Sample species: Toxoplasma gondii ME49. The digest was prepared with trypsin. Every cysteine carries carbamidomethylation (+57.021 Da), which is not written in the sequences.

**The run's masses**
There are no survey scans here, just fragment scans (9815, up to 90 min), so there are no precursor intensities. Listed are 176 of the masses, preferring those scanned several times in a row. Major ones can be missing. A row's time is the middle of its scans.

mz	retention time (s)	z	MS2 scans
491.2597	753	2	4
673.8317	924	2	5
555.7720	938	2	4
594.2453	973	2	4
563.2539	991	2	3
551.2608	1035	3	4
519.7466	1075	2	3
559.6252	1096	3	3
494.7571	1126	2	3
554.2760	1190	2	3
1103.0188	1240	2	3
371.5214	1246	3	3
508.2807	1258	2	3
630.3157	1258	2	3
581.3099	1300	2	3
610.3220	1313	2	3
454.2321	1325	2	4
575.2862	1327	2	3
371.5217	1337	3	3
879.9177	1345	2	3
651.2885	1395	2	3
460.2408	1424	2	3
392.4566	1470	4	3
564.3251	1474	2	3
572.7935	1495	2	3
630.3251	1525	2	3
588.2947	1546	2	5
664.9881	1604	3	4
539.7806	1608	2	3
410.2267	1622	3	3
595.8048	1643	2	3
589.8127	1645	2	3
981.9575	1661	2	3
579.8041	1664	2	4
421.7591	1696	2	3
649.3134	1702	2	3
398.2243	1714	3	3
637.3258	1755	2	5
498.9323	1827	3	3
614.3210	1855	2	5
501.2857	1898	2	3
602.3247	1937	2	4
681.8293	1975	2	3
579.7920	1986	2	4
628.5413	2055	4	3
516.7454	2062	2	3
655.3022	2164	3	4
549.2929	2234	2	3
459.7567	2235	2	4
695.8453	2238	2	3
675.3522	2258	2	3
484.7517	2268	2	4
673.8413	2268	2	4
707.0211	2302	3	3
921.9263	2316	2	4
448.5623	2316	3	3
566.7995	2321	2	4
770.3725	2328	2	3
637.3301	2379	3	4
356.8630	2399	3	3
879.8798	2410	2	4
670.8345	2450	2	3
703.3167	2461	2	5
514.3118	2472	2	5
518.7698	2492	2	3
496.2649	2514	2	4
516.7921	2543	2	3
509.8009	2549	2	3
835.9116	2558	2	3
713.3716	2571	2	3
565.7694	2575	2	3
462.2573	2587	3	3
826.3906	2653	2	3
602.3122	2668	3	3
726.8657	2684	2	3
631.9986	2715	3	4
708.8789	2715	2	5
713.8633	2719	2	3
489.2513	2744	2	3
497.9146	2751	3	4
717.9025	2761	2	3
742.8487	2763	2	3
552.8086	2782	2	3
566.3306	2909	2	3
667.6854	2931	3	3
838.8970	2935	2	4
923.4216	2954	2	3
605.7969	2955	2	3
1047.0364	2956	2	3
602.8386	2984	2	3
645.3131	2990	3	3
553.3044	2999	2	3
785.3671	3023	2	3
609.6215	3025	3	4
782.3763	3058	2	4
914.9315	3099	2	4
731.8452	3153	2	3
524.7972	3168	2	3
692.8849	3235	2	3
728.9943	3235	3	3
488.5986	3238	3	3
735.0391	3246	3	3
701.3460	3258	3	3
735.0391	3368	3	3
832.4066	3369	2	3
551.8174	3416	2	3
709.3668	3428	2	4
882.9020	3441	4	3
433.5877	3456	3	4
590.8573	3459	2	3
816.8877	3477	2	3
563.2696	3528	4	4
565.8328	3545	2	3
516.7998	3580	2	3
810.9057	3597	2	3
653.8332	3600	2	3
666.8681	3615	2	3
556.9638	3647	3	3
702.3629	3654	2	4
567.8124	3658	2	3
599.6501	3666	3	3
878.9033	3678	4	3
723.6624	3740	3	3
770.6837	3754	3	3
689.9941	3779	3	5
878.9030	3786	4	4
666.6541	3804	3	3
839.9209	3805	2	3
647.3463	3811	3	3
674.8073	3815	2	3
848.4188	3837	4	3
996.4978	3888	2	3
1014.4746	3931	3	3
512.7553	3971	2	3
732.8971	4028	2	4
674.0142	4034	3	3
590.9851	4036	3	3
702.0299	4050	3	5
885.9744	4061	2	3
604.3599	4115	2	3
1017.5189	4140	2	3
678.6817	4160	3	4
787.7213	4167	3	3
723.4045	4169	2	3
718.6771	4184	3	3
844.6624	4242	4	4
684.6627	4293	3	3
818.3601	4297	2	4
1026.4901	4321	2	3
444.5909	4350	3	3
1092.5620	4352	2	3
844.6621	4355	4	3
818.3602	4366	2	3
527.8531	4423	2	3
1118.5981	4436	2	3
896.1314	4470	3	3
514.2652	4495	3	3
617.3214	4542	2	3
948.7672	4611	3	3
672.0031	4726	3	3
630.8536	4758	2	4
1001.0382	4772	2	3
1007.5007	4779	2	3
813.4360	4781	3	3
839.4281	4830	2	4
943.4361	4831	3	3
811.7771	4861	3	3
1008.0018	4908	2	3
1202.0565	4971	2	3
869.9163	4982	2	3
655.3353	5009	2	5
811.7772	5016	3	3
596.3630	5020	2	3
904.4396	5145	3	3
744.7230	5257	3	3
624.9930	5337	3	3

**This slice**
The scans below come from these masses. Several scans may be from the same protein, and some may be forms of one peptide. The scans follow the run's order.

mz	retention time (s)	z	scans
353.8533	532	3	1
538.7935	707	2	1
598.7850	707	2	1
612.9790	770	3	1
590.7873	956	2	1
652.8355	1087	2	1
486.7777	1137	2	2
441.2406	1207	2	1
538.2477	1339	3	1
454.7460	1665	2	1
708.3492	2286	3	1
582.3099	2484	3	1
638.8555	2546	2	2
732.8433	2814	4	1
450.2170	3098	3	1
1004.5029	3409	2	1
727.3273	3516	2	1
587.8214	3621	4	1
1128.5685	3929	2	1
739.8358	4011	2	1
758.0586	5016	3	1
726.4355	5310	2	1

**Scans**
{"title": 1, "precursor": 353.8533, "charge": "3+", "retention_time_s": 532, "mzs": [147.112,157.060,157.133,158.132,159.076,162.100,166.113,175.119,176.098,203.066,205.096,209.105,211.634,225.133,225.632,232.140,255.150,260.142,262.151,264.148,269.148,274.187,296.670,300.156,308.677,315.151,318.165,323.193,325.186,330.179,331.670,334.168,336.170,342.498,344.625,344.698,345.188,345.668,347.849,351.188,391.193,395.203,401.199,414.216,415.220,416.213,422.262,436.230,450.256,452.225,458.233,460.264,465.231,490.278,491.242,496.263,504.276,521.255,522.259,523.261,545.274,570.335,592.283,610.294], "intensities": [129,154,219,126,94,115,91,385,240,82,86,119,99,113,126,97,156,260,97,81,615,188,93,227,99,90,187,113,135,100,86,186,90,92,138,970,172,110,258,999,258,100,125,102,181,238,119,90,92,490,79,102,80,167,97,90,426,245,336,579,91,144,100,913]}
Fragment ions: y1 +R at 175.12 | y2 +G at 232.14 | y3 +Y at 395.20 | y4 +G at 452.23 | y5 +A at 523.26 | y6 +S at 610.29 | b3 +RGH at 351.19 | b3(2+) at 176.10 | b4 +V at 450.26 | b4(2+) at 225.63 | b5(2+) +S at 269.15 | y6-18 at 592.28 | b5-18(2+) at 260.14 | a3 at 323.19 | a4 at 422.26 | parent-18(3+) at 347.85 | int(SA) at 159.08
Match: RGHVSAGYGR
Match confidence: 99%

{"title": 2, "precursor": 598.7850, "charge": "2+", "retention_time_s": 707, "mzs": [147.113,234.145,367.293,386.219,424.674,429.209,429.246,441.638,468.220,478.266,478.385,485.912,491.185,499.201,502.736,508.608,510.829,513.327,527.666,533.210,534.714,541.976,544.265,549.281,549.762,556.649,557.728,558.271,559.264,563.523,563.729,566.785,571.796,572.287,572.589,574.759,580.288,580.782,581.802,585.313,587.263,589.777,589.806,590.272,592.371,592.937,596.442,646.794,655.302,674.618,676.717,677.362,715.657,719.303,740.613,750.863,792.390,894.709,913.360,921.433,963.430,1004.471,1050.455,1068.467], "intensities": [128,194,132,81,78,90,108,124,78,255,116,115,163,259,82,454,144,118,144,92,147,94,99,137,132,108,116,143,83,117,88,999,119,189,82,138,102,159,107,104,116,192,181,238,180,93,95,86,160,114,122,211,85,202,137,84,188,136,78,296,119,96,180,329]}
Fragment ions: y1 +K at 147.11 | y2 +S at 234.15 | y4 +PF at 478.27 | y6 +QA at 677.36 | y7 +D at 792.39 | y8 +E at 921.43 | y9 +M[Oxidation] at 1068.47 | b6 at 719.30 | b8 +PF at 963.43 | b9 +S at 1050.46 | y9-64 at 1004.47 | b6-64 at 655.30 | parent-64(2+) at 566.79 | parent-18(2+) at 589.78 | parent-17(2+) at 590.27
Match: KM[Oxidation]EDQAPFSK
Match confidence: 99%

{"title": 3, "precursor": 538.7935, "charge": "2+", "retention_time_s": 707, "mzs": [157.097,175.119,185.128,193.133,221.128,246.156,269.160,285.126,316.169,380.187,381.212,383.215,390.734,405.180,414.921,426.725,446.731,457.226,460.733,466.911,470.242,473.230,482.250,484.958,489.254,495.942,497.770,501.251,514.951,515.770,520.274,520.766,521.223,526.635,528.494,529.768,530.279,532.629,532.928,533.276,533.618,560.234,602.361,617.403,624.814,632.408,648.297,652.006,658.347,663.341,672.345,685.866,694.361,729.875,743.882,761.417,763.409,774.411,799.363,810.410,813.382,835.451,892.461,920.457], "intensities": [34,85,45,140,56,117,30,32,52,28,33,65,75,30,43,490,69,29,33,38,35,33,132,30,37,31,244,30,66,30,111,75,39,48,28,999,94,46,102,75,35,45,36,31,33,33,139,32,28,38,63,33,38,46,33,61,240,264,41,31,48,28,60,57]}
Fragment ions: y1 +R at 175.12 | y2 +A at 246.16 | y3 +H at 383.22 | y4 +H at 520.27 | y6 +LQ at 761.42 | y6(2+) at 381.21 | y7 +M at 892.46 | y7(2+) at 446.73 | y8(2+) +A at 482.25 | b2 +LA at 185.13 | b3 +M at 316.17 | parent-17(2+) at 530.28
Match: LAMLQHHAR
Match confidence: 99%

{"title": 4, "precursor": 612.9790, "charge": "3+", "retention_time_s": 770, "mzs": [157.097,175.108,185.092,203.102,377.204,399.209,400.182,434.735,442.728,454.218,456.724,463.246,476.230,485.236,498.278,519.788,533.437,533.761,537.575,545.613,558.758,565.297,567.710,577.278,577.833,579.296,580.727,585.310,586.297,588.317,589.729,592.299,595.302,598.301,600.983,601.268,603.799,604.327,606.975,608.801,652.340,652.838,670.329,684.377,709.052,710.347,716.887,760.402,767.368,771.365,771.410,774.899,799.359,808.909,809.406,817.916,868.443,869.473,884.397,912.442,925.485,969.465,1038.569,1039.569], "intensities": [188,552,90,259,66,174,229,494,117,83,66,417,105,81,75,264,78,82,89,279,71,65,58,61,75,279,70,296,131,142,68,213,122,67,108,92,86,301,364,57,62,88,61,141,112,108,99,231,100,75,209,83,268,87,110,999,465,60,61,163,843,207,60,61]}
Fragment ions: y3 +HSR at 399.21 | y4 +V at 498.28 | y5 +S at 585.31 | y6 +V at 684.38 | y7 +S at 771.41 | y8(2+) +P at 434.74 | y9 +G at 925.49 | y9(2+) at 463.25 | y10 +I at 1038.57 | y10(2+) at 519.79 | y11(2+) +H at 588.32 | y12(2+) +E at 652.84 | y13(2+) +K at 716.89 | y14(2+) +S at 760.40 | y15(2+) +D at 817.92 | y15(3+) at 545.61 | y16(2+) +T at 868.44 | y16(3+) at 579.30 | b2 +TT at 203.10 | b7 at 799.36 | b7(2+) at 400.18 | b8 +I at 912.44 | b8(2+) at 456.72 | b9 +G at 969.47 | b9(2+) at 485.24 | b10(2+) +P at 533.76 | b11(2+) +S at 577.28 | b13(2+) +VS at 670.33 | y7-18(2+) at 377.20 | y15-18(2+) at 808.91 | y15-17(2+) at 809.41 | b2-18 at 185.09 | b9-18(2+) at 476.23 | a2 at 175.11 | a7 at 771.37 | parent-18(3+) at 606.98 | y10 isotope at 1039.57
Match: TTDSKEHIGPSVSVHSR
Match confidence: 99%

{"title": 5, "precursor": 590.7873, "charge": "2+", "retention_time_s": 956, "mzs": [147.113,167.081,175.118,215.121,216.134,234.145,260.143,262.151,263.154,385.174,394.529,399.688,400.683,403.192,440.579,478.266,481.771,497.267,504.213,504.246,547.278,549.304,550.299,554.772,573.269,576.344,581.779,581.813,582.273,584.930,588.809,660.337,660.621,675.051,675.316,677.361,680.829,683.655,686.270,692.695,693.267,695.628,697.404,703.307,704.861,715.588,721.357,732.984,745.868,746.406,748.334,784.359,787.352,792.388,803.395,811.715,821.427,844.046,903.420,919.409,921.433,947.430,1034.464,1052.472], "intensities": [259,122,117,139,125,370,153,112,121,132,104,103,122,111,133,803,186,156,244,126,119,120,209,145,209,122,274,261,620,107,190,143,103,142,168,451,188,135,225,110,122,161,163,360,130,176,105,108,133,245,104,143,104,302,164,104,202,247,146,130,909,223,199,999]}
Relative to scan 2, this peptide measures about 16.00 Da lighter. Shared peaks include scan 2's y1, y2, y4, y6, y7 and y8. Moved by the same mass: scan 2's b6 to 703.31, b8 to 947.43, b9 to 1034.46, y9 to 1052.47.
Fragment ions: y1 +K at 147.11 | y2 +S at 234.15 | y4 +PF at 478.27 | y5 +A at 549.30 | y6 +Q at 677.36 | y7 +D at 792.39 | y8 +E at 921.43 | y9 +M at 1052.47 | b2 +KM at 260.14 | b4 +ED at 504.21 | b6 +QA at 703.31 | b7(2+) +P at 400.68 | b8 +F at 947.43 | b9 +S at 1034.46 | y2-18 at 216.13 | y6-17 at 660.34 | y8-18 at 903.42 | a6 at 675.32 | parent-18(2+) at 581.78 | parent-17(2+) at 582.27
Match: KMEDQAPFSK
Match confidence: 99%

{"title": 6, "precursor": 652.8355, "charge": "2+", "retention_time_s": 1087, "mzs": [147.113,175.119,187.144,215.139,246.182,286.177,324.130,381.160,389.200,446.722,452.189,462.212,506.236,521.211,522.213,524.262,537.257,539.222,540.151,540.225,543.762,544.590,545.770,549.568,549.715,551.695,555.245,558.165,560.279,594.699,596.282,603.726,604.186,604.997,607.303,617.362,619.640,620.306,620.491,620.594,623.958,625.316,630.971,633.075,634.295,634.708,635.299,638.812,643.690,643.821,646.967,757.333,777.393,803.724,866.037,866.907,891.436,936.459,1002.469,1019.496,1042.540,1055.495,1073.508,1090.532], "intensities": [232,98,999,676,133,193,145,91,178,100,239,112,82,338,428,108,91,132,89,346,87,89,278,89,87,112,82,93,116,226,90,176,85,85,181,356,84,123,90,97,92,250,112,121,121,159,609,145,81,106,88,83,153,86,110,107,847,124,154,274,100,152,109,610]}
Fragment ions: y1 +K at 147.11 | y2 +V at 246.18 | y6 at 617.36 | y7 +C at 777.39 | y7(2+) at 389.20 | y8 +N at 891.44 | y9 +Q at 1019.50 | y10 +A at 1090.53 | y10(2+) at 545.77 | b2 +TL at 215.14 | b3 +A at 286.18 | y9-17 at 1002.47 | y10-17 at 1073.51 | y10-17(2+) at 537.26 | a2 at 187.14
Match: TLAQNCGTNVVK
Match confidence: 99%

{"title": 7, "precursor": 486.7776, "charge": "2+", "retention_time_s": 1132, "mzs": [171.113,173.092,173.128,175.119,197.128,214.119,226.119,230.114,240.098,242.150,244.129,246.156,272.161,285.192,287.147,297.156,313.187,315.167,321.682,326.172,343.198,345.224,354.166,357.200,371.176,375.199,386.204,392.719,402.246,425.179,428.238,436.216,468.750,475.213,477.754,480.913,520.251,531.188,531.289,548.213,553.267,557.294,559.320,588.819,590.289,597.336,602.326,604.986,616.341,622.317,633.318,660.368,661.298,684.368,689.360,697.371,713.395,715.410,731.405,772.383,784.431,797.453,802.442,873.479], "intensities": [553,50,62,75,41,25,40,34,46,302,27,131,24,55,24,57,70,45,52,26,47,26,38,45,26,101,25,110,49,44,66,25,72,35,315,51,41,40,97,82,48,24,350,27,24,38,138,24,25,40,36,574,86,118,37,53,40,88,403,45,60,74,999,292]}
Fragment ions: y1 +R at 175.12 | y2 +A at 246.16 | y3 +E at 375.20 | y5 +AI at 559.32 | y6 +T at 660.37 | y7 +A at 731.41 | y8 +A at 802.44 | y9 +A at 873.48 | b2 +VA at 171.11 | b3 +A at 242.15 | b4 +A at 313.19 | y6-18(2+) at 321.68 | y7-18 at 713.40 | y7-18(2+) at 357.20 | y8-18 at 784.43 | y8-18(2+) at 392.72 | y9-18(2+) at 428.24 | a4 at 285.19 | int(AT) at 173.09 | int(AAA) at 214.12 | int(AAT-18) at 226.12 | int(AAT) at 244.13 | int(AAAT) at 315.17
Match: VAAATAIEAR
Match confidence: 99%

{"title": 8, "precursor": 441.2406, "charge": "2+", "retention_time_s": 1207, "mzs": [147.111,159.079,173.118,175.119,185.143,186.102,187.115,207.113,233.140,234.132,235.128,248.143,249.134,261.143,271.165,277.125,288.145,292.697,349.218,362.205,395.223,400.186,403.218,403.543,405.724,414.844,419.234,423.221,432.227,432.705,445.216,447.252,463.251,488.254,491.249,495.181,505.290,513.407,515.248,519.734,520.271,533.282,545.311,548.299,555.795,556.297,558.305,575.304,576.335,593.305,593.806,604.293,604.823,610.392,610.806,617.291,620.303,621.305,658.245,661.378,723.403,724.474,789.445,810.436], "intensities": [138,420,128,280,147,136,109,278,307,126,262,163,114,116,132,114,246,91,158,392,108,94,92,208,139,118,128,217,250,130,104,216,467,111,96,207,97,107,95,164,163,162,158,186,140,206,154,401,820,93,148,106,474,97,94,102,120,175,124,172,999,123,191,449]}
Fragment ions: y1 +K at 147.11 | y4 +NTT at 463.25 | y5 +L at 576.34 | y6 +F at 723.40 | y6(2+) at 362.21 | y7 +S at 810.44 | y7(2+) at 405.72 | b2 +AS at 159.08 | b4 +FL at 419.23 | b5 +N at 533.28 | b6-17 at 617.29 | parent-18(2+) at 432.23
Match: ASFLNTTK
Match confidence: 99%

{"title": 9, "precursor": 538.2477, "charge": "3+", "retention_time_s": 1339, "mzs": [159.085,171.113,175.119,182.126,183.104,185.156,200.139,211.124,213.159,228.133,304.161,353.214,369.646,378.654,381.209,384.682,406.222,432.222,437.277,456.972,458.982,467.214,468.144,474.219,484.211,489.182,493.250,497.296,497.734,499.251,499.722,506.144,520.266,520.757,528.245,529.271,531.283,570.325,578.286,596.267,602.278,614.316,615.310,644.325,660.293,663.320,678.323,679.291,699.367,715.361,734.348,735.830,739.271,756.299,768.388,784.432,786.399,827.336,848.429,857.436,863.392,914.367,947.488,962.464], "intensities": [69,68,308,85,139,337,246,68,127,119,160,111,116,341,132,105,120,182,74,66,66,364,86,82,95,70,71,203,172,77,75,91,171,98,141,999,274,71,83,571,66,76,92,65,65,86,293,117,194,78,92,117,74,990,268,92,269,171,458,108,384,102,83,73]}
Fragment ions: y1 +R at 175.12 | y2 +E at 304.16 | y4 +EY at 596.27 | y5 +C at 756.30 | y5(2+) at 378.65 | y6 +A at 827.34 | y7 +S at 914.37 | y11(2+) at 679.29 | y12(2+) +L at 735.83 | b6 at 570.33 | b7 +E at 699.37 | b8 +S at 786.40 | b9 +A at 857.44 | y5-17 at 739.27 | y5-18(2+) at 369.65 | b8-18 at 768.39
Match: AALKDAESACEYER
Match confidence: 99%

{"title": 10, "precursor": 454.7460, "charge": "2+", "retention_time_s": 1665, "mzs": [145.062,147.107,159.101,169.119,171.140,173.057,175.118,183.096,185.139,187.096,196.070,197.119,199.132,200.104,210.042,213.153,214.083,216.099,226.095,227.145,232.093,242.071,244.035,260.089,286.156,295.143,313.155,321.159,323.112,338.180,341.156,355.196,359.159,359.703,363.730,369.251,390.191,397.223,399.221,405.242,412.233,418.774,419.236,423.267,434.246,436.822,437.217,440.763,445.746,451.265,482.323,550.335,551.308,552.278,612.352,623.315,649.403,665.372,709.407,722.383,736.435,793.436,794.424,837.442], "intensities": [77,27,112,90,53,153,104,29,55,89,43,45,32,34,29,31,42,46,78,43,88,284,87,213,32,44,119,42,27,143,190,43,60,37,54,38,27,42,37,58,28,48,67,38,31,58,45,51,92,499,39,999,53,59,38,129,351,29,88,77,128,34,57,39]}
Fragment ions: y1 +R at 175.12 | y2 +Y at 338.18 | y3 +I at 451.27 | y4 +V at 550.34 | y5 +V at 649.40 | y6 +S at 736.44 | b2 +DG at 173.06 | b3 +S at 260.09 | b4 +V at 359.16 | y2-17 at 321.16 | y3-17 at 434.25 | a2 at 145.06 | a3 at 232.09 | parent-18(2+) at 445.75
Match: DGSVVIYR
Match confidence: 99%

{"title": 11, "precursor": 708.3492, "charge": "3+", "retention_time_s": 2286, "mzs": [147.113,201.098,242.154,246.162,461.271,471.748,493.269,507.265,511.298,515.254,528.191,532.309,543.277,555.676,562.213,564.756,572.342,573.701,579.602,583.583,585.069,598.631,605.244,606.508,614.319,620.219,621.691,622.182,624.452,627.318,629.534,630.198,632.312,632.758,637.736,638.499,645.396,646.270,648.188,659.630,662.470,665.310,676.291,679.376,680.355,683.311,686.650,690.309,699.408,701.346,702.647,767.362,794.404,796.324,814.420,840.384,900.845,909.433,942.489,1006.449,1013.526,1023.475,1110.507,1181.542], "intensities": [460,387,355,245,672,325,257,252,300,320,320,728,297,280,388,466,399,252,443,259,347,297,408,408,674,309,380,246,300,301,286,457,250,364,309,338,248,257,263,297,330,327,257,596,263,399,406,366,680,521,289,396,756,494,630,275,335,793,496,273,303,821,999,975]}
Fragment ions: y1 +K at 147.11 | y4 +SQV at 461.27 | y5 +A at 532.31 | y6 +F at 679.38 | y7 +D at 794.40 | y8 +D at 909.43 | y9 +N at 1023.48 | y10 +S at 1110.51 | y11 +A at 1181.54 | b5 at 543.28 | b6 +A at 614.32 | b7 +S at 701.35 | b9 +LQ at 942.49 | b9(2+) at 471.75 | b10 +A at 1013.53 | b10(2+) at 507.27 | y9-17 at 1006.45
Match: AKEDVASLQASNDDFASQVK
Match confidence: 99%

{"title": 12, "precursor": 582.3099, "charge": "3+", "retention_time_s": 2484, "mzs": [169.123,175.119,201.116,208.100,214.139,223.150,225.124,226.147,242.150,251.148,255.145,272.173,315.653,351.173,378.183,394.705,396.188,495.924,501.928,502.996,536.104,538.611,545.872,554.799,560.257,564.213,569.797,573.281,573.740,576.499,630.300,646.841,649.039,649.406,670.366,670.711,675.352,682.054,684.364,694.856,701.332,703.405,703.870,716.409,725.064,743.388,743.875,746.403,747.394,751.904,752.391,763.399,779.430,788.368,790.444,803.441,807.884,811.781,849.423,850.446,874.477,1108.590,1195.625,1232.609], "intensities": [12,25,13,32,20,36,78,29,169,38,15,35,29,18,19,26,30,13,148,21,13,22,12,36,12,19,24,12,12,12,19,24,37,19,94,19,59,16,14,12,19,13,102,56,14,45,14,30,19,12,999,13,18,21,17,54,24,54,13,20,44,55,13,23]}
Fragment ions: y1 +R at 175.12 | y2 +P at 272.17 | y6 at 716.41 | y7 +S at 803.44 | y8 +A at 874.48 | y10 +PH at 1108.59 | y10(2+) at 554.80 | y11 +S at 1195.63 | y12(2+) +P at 646.84 | y13(2+) +G at 675.35 | y14(2+) +G at 703.87 | y15(2+) +P at 752.39 | y15(3+) at 501.93 | b2 +LQ at 242.15 | y2-17 at 255.15 | y14-18(2+) at 694.86 | y15-18(2+) at 743.39 | y15-17(2+) at 743.88 | b2-17 at 225.12 | int(PGGPS) at 396.19
Match: LQPGGPSPHASPFSLPR
Match confidence: 99%

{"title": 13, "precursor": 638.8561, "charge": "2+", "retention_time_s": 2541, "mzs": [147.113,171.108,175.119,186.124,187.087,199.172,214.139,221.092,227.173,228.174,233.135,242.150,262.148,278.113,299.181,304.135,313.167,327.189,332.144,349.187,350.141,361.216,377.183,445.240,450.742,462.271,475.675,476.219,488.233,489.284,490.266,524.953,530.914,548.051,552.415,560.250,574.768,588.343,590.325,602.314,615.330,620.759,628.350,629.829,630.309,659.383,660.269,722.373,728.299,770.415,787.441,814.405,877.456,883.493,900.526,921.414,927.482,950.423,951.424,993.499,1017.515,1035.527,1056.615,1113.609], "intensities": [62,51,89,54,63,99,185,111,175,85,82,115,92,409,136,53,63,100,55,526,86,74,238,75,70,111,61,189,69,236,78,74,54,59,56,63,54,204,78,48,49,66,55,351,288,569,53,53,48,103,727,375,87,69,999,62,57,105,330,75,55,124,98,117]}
Fragment ions: y1 +R at 175.12 | y2 +S at 262.15 | y3 +V at 361.22 | y5 +VQ at 588.34 | y6 +A at 659.38 | y7 +Q at 787.44 | y8 +L at 900.53 | y10 +GV at 1056.62 | b2 +YG at 221.09 | b3 +G at 278.11 | b4 +V at 377.18 | b5 +L at 490.27 | y8-17 at 883.49 | b8-18 at 770.42 | a4 at 349.19 | a5 at 462.27 | int(LQ) at 242.15
Match: YGGVLQAVQVSR
Match confidence: 99%

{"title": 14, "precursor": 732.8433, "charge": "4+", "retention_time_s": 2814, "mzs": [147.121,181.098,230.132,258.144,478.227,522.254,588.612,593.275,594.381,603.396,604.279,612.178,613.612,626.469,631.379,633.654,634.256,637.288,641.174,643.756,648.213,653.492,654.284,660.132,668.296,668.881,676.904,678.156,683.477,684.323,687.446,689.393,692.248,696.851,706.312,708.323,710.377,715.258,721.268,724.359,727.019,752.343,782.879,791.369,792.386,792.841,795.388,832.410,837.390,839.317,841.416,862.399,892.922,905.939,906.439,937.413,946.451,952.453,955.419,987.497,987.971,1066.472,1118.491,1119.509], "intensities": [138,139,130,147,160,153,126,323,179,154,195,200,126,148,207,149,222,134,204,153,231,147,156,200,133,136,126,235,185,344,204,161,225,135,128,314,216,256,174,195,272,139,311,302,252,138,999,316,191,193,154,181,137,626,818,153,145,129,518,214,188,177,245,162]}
Fragment ions: y7 at 795.39 | y8 +C at 955.42 | y9 +Y at 1118.49 | b15(2+) at 841.42 | b16(2+) +E at 905.94 | y2-18 at 258.14 | y8-18 at 937.41 | b14-18(2+) at 782.88 | b15-18(2+) at 832.41 | b16(2+) isotope at 906.44
Match: TKPNCFVVHHFAGSVEYCSDGFLEK
Match confidence: 60%

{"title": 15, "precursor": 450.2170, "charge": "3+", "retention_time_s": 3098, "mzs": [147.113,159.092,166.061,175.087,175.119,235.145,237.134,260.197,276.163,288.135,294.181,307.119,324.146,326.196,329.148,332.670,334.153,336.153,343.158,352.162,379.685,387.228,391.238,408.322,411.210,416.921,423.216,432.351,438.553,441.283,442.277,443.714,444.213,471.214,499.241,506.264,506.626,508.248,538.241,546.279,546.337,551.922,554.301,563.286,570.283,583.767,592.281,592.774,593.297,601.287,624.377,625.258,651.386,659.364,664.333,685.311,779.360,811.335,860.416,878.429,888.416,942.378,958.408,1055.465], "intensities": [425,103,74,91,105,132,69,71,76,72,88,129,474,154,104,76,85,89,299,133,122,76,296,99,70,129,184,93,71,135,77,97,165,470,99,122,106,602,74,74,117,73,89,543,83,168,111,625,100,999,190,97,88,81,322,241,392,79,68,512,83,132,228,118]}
Fragment ions: y1 +K at 147.11 | y2 +L at 260.20 | y3 +M at 391.24 | y4 +D at 506.26 | y5 +G at 563.29 | y6 +T at 664.33 | y6(2+) at 332.67 | y7 +D at 779.36 | y8 +V at 878.43 | y9(2+) +H at 508.25 | y10(2+) +W at 601.29 | b2 +FW at 334.15 | b3 +H at 471.21 | b4 +V at 570.28 | b5 +D at 685.31 | b5(2+) at 343.16 | b8 +TGD at 958.41 | y8-18 at 860.42 | y9-18(2+) at 499.24 | y10-18(2+) at 592.28 | parent-18(3+) at 444.21 | int(HV) at 237.13 | int(WH) at 324.15 | int(HVD) at 352.16 | int(WHV) at 423.22 | int(WHVD) at 538.24 | imm. W at 159.09
Match: FWHVDTGDMLK
Match confidence: 99%

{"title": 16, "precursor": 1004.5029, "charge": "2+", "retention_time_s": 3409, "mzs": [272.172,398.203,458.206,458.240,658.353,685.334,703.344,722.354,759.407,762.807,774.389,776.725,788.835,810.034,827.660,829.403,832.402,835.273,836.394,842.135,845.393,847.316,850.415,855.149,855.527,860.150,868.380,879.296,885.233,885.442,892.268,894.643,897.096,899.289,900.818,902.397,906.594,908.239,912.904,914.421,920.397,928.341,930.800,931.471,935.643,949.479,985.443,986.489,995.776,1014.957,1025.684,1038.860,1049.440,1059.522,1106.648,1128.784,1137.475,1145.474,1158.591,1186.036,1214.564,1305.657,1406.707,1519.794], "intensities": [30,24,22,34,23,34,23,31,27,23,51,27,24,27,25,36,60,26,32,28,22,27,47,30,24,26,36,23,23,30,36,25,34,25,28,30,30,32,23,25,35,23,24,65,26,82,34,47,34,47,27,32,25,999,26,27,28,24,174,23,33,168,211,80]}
Fragment ions: y2 +PR at 272.17 | y7 at 774.39 | y10 +PST at 1059.52 | y11 +V at 1158.59 | y12 +F at 1305.66 | y13 +T at 1406.71 | y14 +I at 1519.79 | b7 at 703.34 | b8 +F at 850.42 | b9 +V at 949.48 | b7-18 at 685.33 | b8-18 at 832.40 | b9-18 at 931.47
Match: GAVTCITFVPSTGPGQYPR
Match confidence: 90%

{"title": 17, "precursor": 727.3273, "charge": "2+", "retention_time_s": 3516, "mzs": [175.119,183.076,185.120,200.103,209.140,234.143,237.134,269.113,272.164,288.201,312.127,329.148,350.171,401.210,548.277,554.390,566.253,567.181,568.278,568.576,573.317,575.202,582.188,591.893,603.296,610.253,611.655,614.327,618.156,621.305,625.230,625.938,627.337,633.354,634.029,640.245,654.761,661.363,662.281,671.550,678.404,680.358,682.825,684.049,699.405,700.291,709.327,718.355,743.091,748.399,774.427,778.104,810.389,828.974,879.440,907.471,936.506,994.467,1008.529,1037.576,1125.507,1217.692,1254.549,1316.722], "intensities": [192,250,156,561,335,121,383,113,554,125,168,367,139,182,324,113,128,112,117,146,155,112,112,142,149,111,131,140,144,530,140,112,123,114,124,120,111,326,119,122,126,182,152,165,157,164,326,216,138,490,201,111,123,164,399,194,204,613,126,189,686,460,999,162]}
Fragment ions: y1 +R at 175.12 | y3 +EP at 401.21 | y5 +LF at 661.36 | y6 +S at 748.40 | y7 +M at 879.44 | y8 +D at 994.47 | y9 +M at 1125.51 | y10 +E at 1254.55 | b2 +AQ at 200.10 | b3 +E at 329.15 | b2-17 at 183.08
Match: AQEMDMSLFEPR
Match confidence: 99%

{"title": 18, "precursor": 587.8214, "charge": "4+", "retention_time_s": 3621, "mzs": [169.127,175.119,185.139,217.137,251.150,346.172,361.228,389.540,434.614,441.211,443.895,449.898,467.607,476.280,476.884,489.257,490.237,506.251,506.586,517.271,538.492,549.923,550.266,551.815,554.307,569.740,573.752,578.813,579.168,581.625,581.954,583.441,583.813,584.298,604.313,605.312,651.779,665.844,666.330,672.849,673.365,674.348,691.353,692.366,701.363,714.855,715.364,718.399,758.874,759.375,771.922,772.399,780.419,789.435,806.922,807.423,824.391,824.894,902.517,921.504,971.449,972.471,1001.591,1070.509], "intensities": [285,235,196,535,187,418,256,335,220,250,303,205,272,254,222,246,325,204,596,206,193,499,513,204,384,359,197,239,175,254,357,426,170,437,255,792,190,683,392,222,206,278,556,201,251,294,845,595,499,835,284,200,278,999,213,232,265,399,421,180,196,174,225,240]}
Fragment ions: y5 at 605.31 | y6 +L at 718.40 | y7 +A at 789.44 | y8 +L at 902.52 | y9 +V at 1001.59 | y17(2+) at 921.50 | b5 at 604.31 | b6 +S at 691.35 | b12(2+) at 674.35 | b12(3+) at 449.90 | b14(2+) +VL at 780.42 | y6-17 at 701.36 | b4-18 at 489.26 | b4-17 at 490.24 | b7-18 at 772.40 | b11-18(2+) at 583.81 | b11-17(2+) at 584.30 | b13-17(2+) at 715.36 | b15-17(2+) at 807.42
Match: QQLHPSVISHGYVLALEDTLK
Match confidence: 90%

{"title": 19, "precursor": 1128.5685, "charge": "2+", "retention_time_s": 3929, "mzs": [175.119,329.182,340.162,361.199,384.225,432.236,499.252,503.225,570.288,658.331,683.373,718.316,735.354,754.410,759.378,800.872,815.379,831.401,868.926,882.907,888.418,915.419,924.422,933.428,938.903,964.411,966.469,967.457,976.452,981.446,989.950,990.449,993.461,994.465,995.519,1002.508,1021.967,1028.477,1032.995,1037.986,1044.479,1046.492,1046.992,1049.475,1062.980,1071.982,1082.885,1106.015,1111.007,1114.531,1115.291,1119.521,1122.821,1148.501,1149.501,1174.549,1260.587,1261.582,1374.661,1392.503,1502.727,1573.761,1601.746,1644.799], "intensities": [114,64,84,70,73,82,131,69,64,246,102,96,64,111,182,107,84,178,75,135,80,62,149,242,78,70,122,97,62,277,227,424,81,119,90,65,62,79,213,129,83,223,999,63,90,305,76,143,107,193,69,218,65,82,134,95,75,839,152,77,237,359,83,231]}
Fragment ions: y1 +R at 175.12 | y2 +W at 361.20 | y3 +A at 432.24 | y5 +PE at 658.33 | y6 +T at 759.38 | y7 +E at 888.42 | y9 +GT at 1046.49 | y10 +Q at 1174.55 | y11 +S at 1261.58 | y12 +L at 1374.66 | y13 +Q at 1502.73 | y14 +A at 1573.76 | y15 +A at 1644.80 | b6 at 499.25 | b8 +LA at 683.37 | b9 +A at 754.41 | y9-18 at 1028.48 | int(QLS) at 329.18 | int(LAAQ) at 384.23
Match: ALADGALAAQLSQGTETPEAWR
Match confidence: 99%

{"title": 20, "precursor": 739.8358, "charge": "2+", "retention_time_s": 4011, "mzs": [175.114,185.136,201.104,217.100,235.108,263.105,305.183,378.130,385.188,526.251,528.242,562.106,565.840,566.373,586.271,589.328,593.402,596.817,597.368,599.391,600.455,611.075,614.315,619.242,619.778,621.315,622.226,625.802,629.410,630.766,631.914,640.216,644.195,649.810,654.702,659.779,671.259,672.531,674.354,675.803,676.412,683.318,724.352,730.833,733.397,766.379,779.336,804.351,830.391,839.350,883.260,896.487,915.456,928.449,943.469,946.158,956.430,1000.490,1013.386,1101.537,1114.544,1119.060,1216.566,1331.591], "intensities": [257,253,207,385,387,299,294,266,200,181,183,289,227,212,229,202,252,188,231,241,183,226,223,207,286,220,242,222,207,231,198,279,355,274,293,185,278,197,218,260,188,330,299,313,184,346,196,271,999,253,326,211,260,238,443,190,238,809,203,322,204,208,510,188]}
Fragment ions: y3 +GTK at 305.18 | y6 +CFA at 683.32 | y7 +F at 830.39 | y8 +L at 943.47 | y9 +G at 1000.49 | y10 +T at 1101.54 | y11 +D at 1216.57 | y12 +D at 1331.59 | b2 +FD at 263.11 | b3 +D at 378.13 | a2 at 235.11 | parent-18(2+) at 730.83
Match: FDDTGLFCFAGTK
Match confidence: 99%

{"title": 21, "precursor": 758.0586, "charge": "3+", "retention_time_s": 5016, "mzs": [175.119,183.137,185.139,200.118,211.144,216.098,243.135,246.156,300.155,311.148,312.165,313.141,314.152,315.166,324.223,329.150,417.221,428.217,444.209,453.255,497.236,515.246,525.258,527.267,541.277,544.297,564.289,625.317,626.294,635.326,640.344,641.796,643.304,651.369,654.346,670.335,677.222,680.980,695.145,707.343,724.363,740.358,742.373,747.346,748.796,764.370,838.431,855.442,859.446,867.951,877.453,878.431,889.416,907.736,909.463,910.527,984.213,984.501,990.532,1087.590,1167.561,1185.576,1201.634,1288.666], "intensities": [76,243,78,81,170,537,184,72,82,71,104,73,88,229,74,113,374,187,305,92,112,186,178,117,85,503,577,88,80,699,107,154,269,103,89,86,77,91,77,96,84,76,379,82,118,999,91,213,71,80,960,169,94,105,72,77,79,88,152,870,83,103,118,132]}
Fragment ions: y1 +R at 175.12 | y2 +A at 246.16 | y4 +GN at 417.22 | y5 +F at 564.29 | y6 +A at 635.33 | y7 +E at 764.37 | y8 +L at 877.45 | y9 +L at 990.53 | y10 +P at 1087.59 | y10(2+) at 544.30 | y11 +N at 1201.63 | y12 +S at 1288.67 | b2 +SQ at 216.10 | b3 +V at 315.17 | b4 +E at 444.21 | b5 +A at 515.25 | b6 +Q at 643.30 | b7 +V at 742.37 | b9 +LE at 984.50 | b11 +SN at 1185.58 | y7-17 at 747.35 | y8-18 at 859.45 | b5-18 at 497.24 | b7-18 at 724.36 | b8-17 at 838.43 | b11-18 at 1167.56 | int(PL) at 211.14 | int(LE) at 243.14 | int(VEA) at 300.16 | int(QVEA) at 428.22
Match: SQVEAQVLESNPLLEAFGNAR
Match confidence: 99%

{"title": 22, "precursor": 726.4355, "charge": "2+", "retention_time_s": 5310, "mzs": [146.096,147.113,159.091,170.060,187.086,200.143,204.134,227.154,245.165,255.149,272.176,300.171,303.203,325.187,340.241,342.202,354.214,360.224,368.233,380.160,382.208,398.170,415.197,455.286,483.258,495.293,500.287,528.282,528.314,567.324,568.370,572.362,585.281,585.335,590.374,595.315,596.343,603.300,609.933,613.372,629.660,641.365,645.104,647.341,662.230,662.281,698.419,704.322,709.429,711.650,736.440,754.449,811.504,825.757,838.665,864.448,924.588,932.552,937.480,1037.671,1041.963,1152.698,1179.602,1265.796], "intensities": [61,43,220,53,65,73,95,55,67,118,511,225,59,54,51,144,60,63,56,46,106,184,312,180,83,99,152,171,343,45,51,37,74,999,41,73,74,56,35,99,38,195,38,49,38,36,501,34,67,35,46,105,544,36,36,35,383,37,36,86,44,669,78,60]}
Fragment ions: y1 +K at 147.11 | y2 +G at 204.13 | y3 +V at 303.20 | y4 +G at 360.22 | y6 +PA at 528.31 | y7 +G at 585.34 | y8 +L at 698.42 | y9 +L at 811.50 | y10 +L at 924.59 | y11 +L at 1037.67 | y12 +D at 1152.70 | b2 +WI at 300.17 | b3 +D at 415.20 | b4 +L at 528.28 | b5 +L at 641.37 | b6 +L at 754.45 | b6-18 at 736.44 | a2 at 272.18 | a4 at 500.29 | a5 at 613.37 | int(PAGV) at 325.19 | int(IDL) at 342.20 | int(PAGVG) at 382.21 | int(IDLL) at 455.29 | imm. W at 159.09
Match: WIDLLLLGPAGVGK
Match confidence: 99%

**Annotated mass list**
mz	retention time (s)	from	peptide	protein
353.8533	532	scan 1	RGHVSAGYGR	RPL27A
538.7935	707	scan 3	LAMLQHHAR	Myosin F (A0A125YRU2)
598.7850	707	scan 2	KM[Oxidation]EDQAPFSK	Myosin F (A0A125YRU2)
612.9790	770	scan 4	TTDSKEHIGPSVSVHSR	Myosin F (A0A125YRU2)
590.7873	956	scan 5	KMEDQAPFSK	Myosin F (A0A125YRU2)
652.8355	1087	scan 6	TLAQNCGTNVVK	T-complex protein 1 subunit gamma (S8GDS3)
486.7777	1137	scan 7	VAAATAIEAR	Myosin F (A0A125YRU2)
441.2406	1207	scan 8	ASFLNTTK	Rab6 (A0A125YYB7)
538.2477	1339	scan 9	AALKDAESACEYER	Myosin F (A0A125YRU2)
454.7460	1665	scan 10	DGSVVIYR	Myosin F (A0A125YRU2)
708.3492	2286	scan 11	AKEDVASLQASNDDFASQVK	Myosin F (A0A125YRU2)
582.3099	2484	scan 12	LQPGGPSPHASPFSLPR	Myosin F (A0A125YRU2)
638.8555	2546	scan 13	YGGVLQAVQVSR	Myosin F (A0A125YRU2)
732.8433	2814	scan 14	TKPNCFVVHHFAGSVEYCSDGFLEK (uncertain)	Myosin F (A0A125YRU2), if the peptide is right
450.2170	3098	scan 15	FWHVDTGDMLK	Myosin F (A0A125YRU2)
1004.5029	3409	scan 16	GAVTCITFVPSTGPGQYPR	Myosin F (A0A125YRU2)
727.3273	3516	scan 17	AQEMDMSLFEPR	Myosin F (A0A125YRU2)
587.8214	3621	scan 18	QQLHPSVISHGYVLALEDTLK	T-complex protein 1 subunit gamma (S8GDS3)
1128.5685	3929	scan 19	ALADGALAAQLSQGTETPEAWR	Myosin F (A0A125YRU2)
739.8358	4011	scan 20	FDDTGLFCFAGTK	Myosin F (A0A125YRU2)
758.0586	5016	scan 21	SQVEAQVLESNPLLEAFGNAR	Myosin F (A0A125YRU2)
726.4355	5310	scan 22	WIDLLLLGPAGVGK	Myosin F (A0A125YRU2)

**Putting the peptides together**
- Scans 2, 3, 4, 5, 7, 9, 10, 11, 12, 13, 15, 16, 17, 19, 20, 21 and 22: 16 peptides of Myosin F (TGME49_278870, A0A125YRU2). These scans cover residues 231-251, 344-355, 744-755, 773-794, 850-859, 1050-1069, 1147-1160, 1251-1264, 1289-1298, 1454-1479, 1622-1629, 1655-1671, 1702-1712, 1767-1779 and 1805-1823 of its 1953 residues. Scan 14 may belong here too.
- Scans 6 and 18: 2 peptides of T-complex protein 1 subunit gamma (TGME49_205440, S8GDS3). These scans cover residues 117-137 and 453-464 of its 556 residues.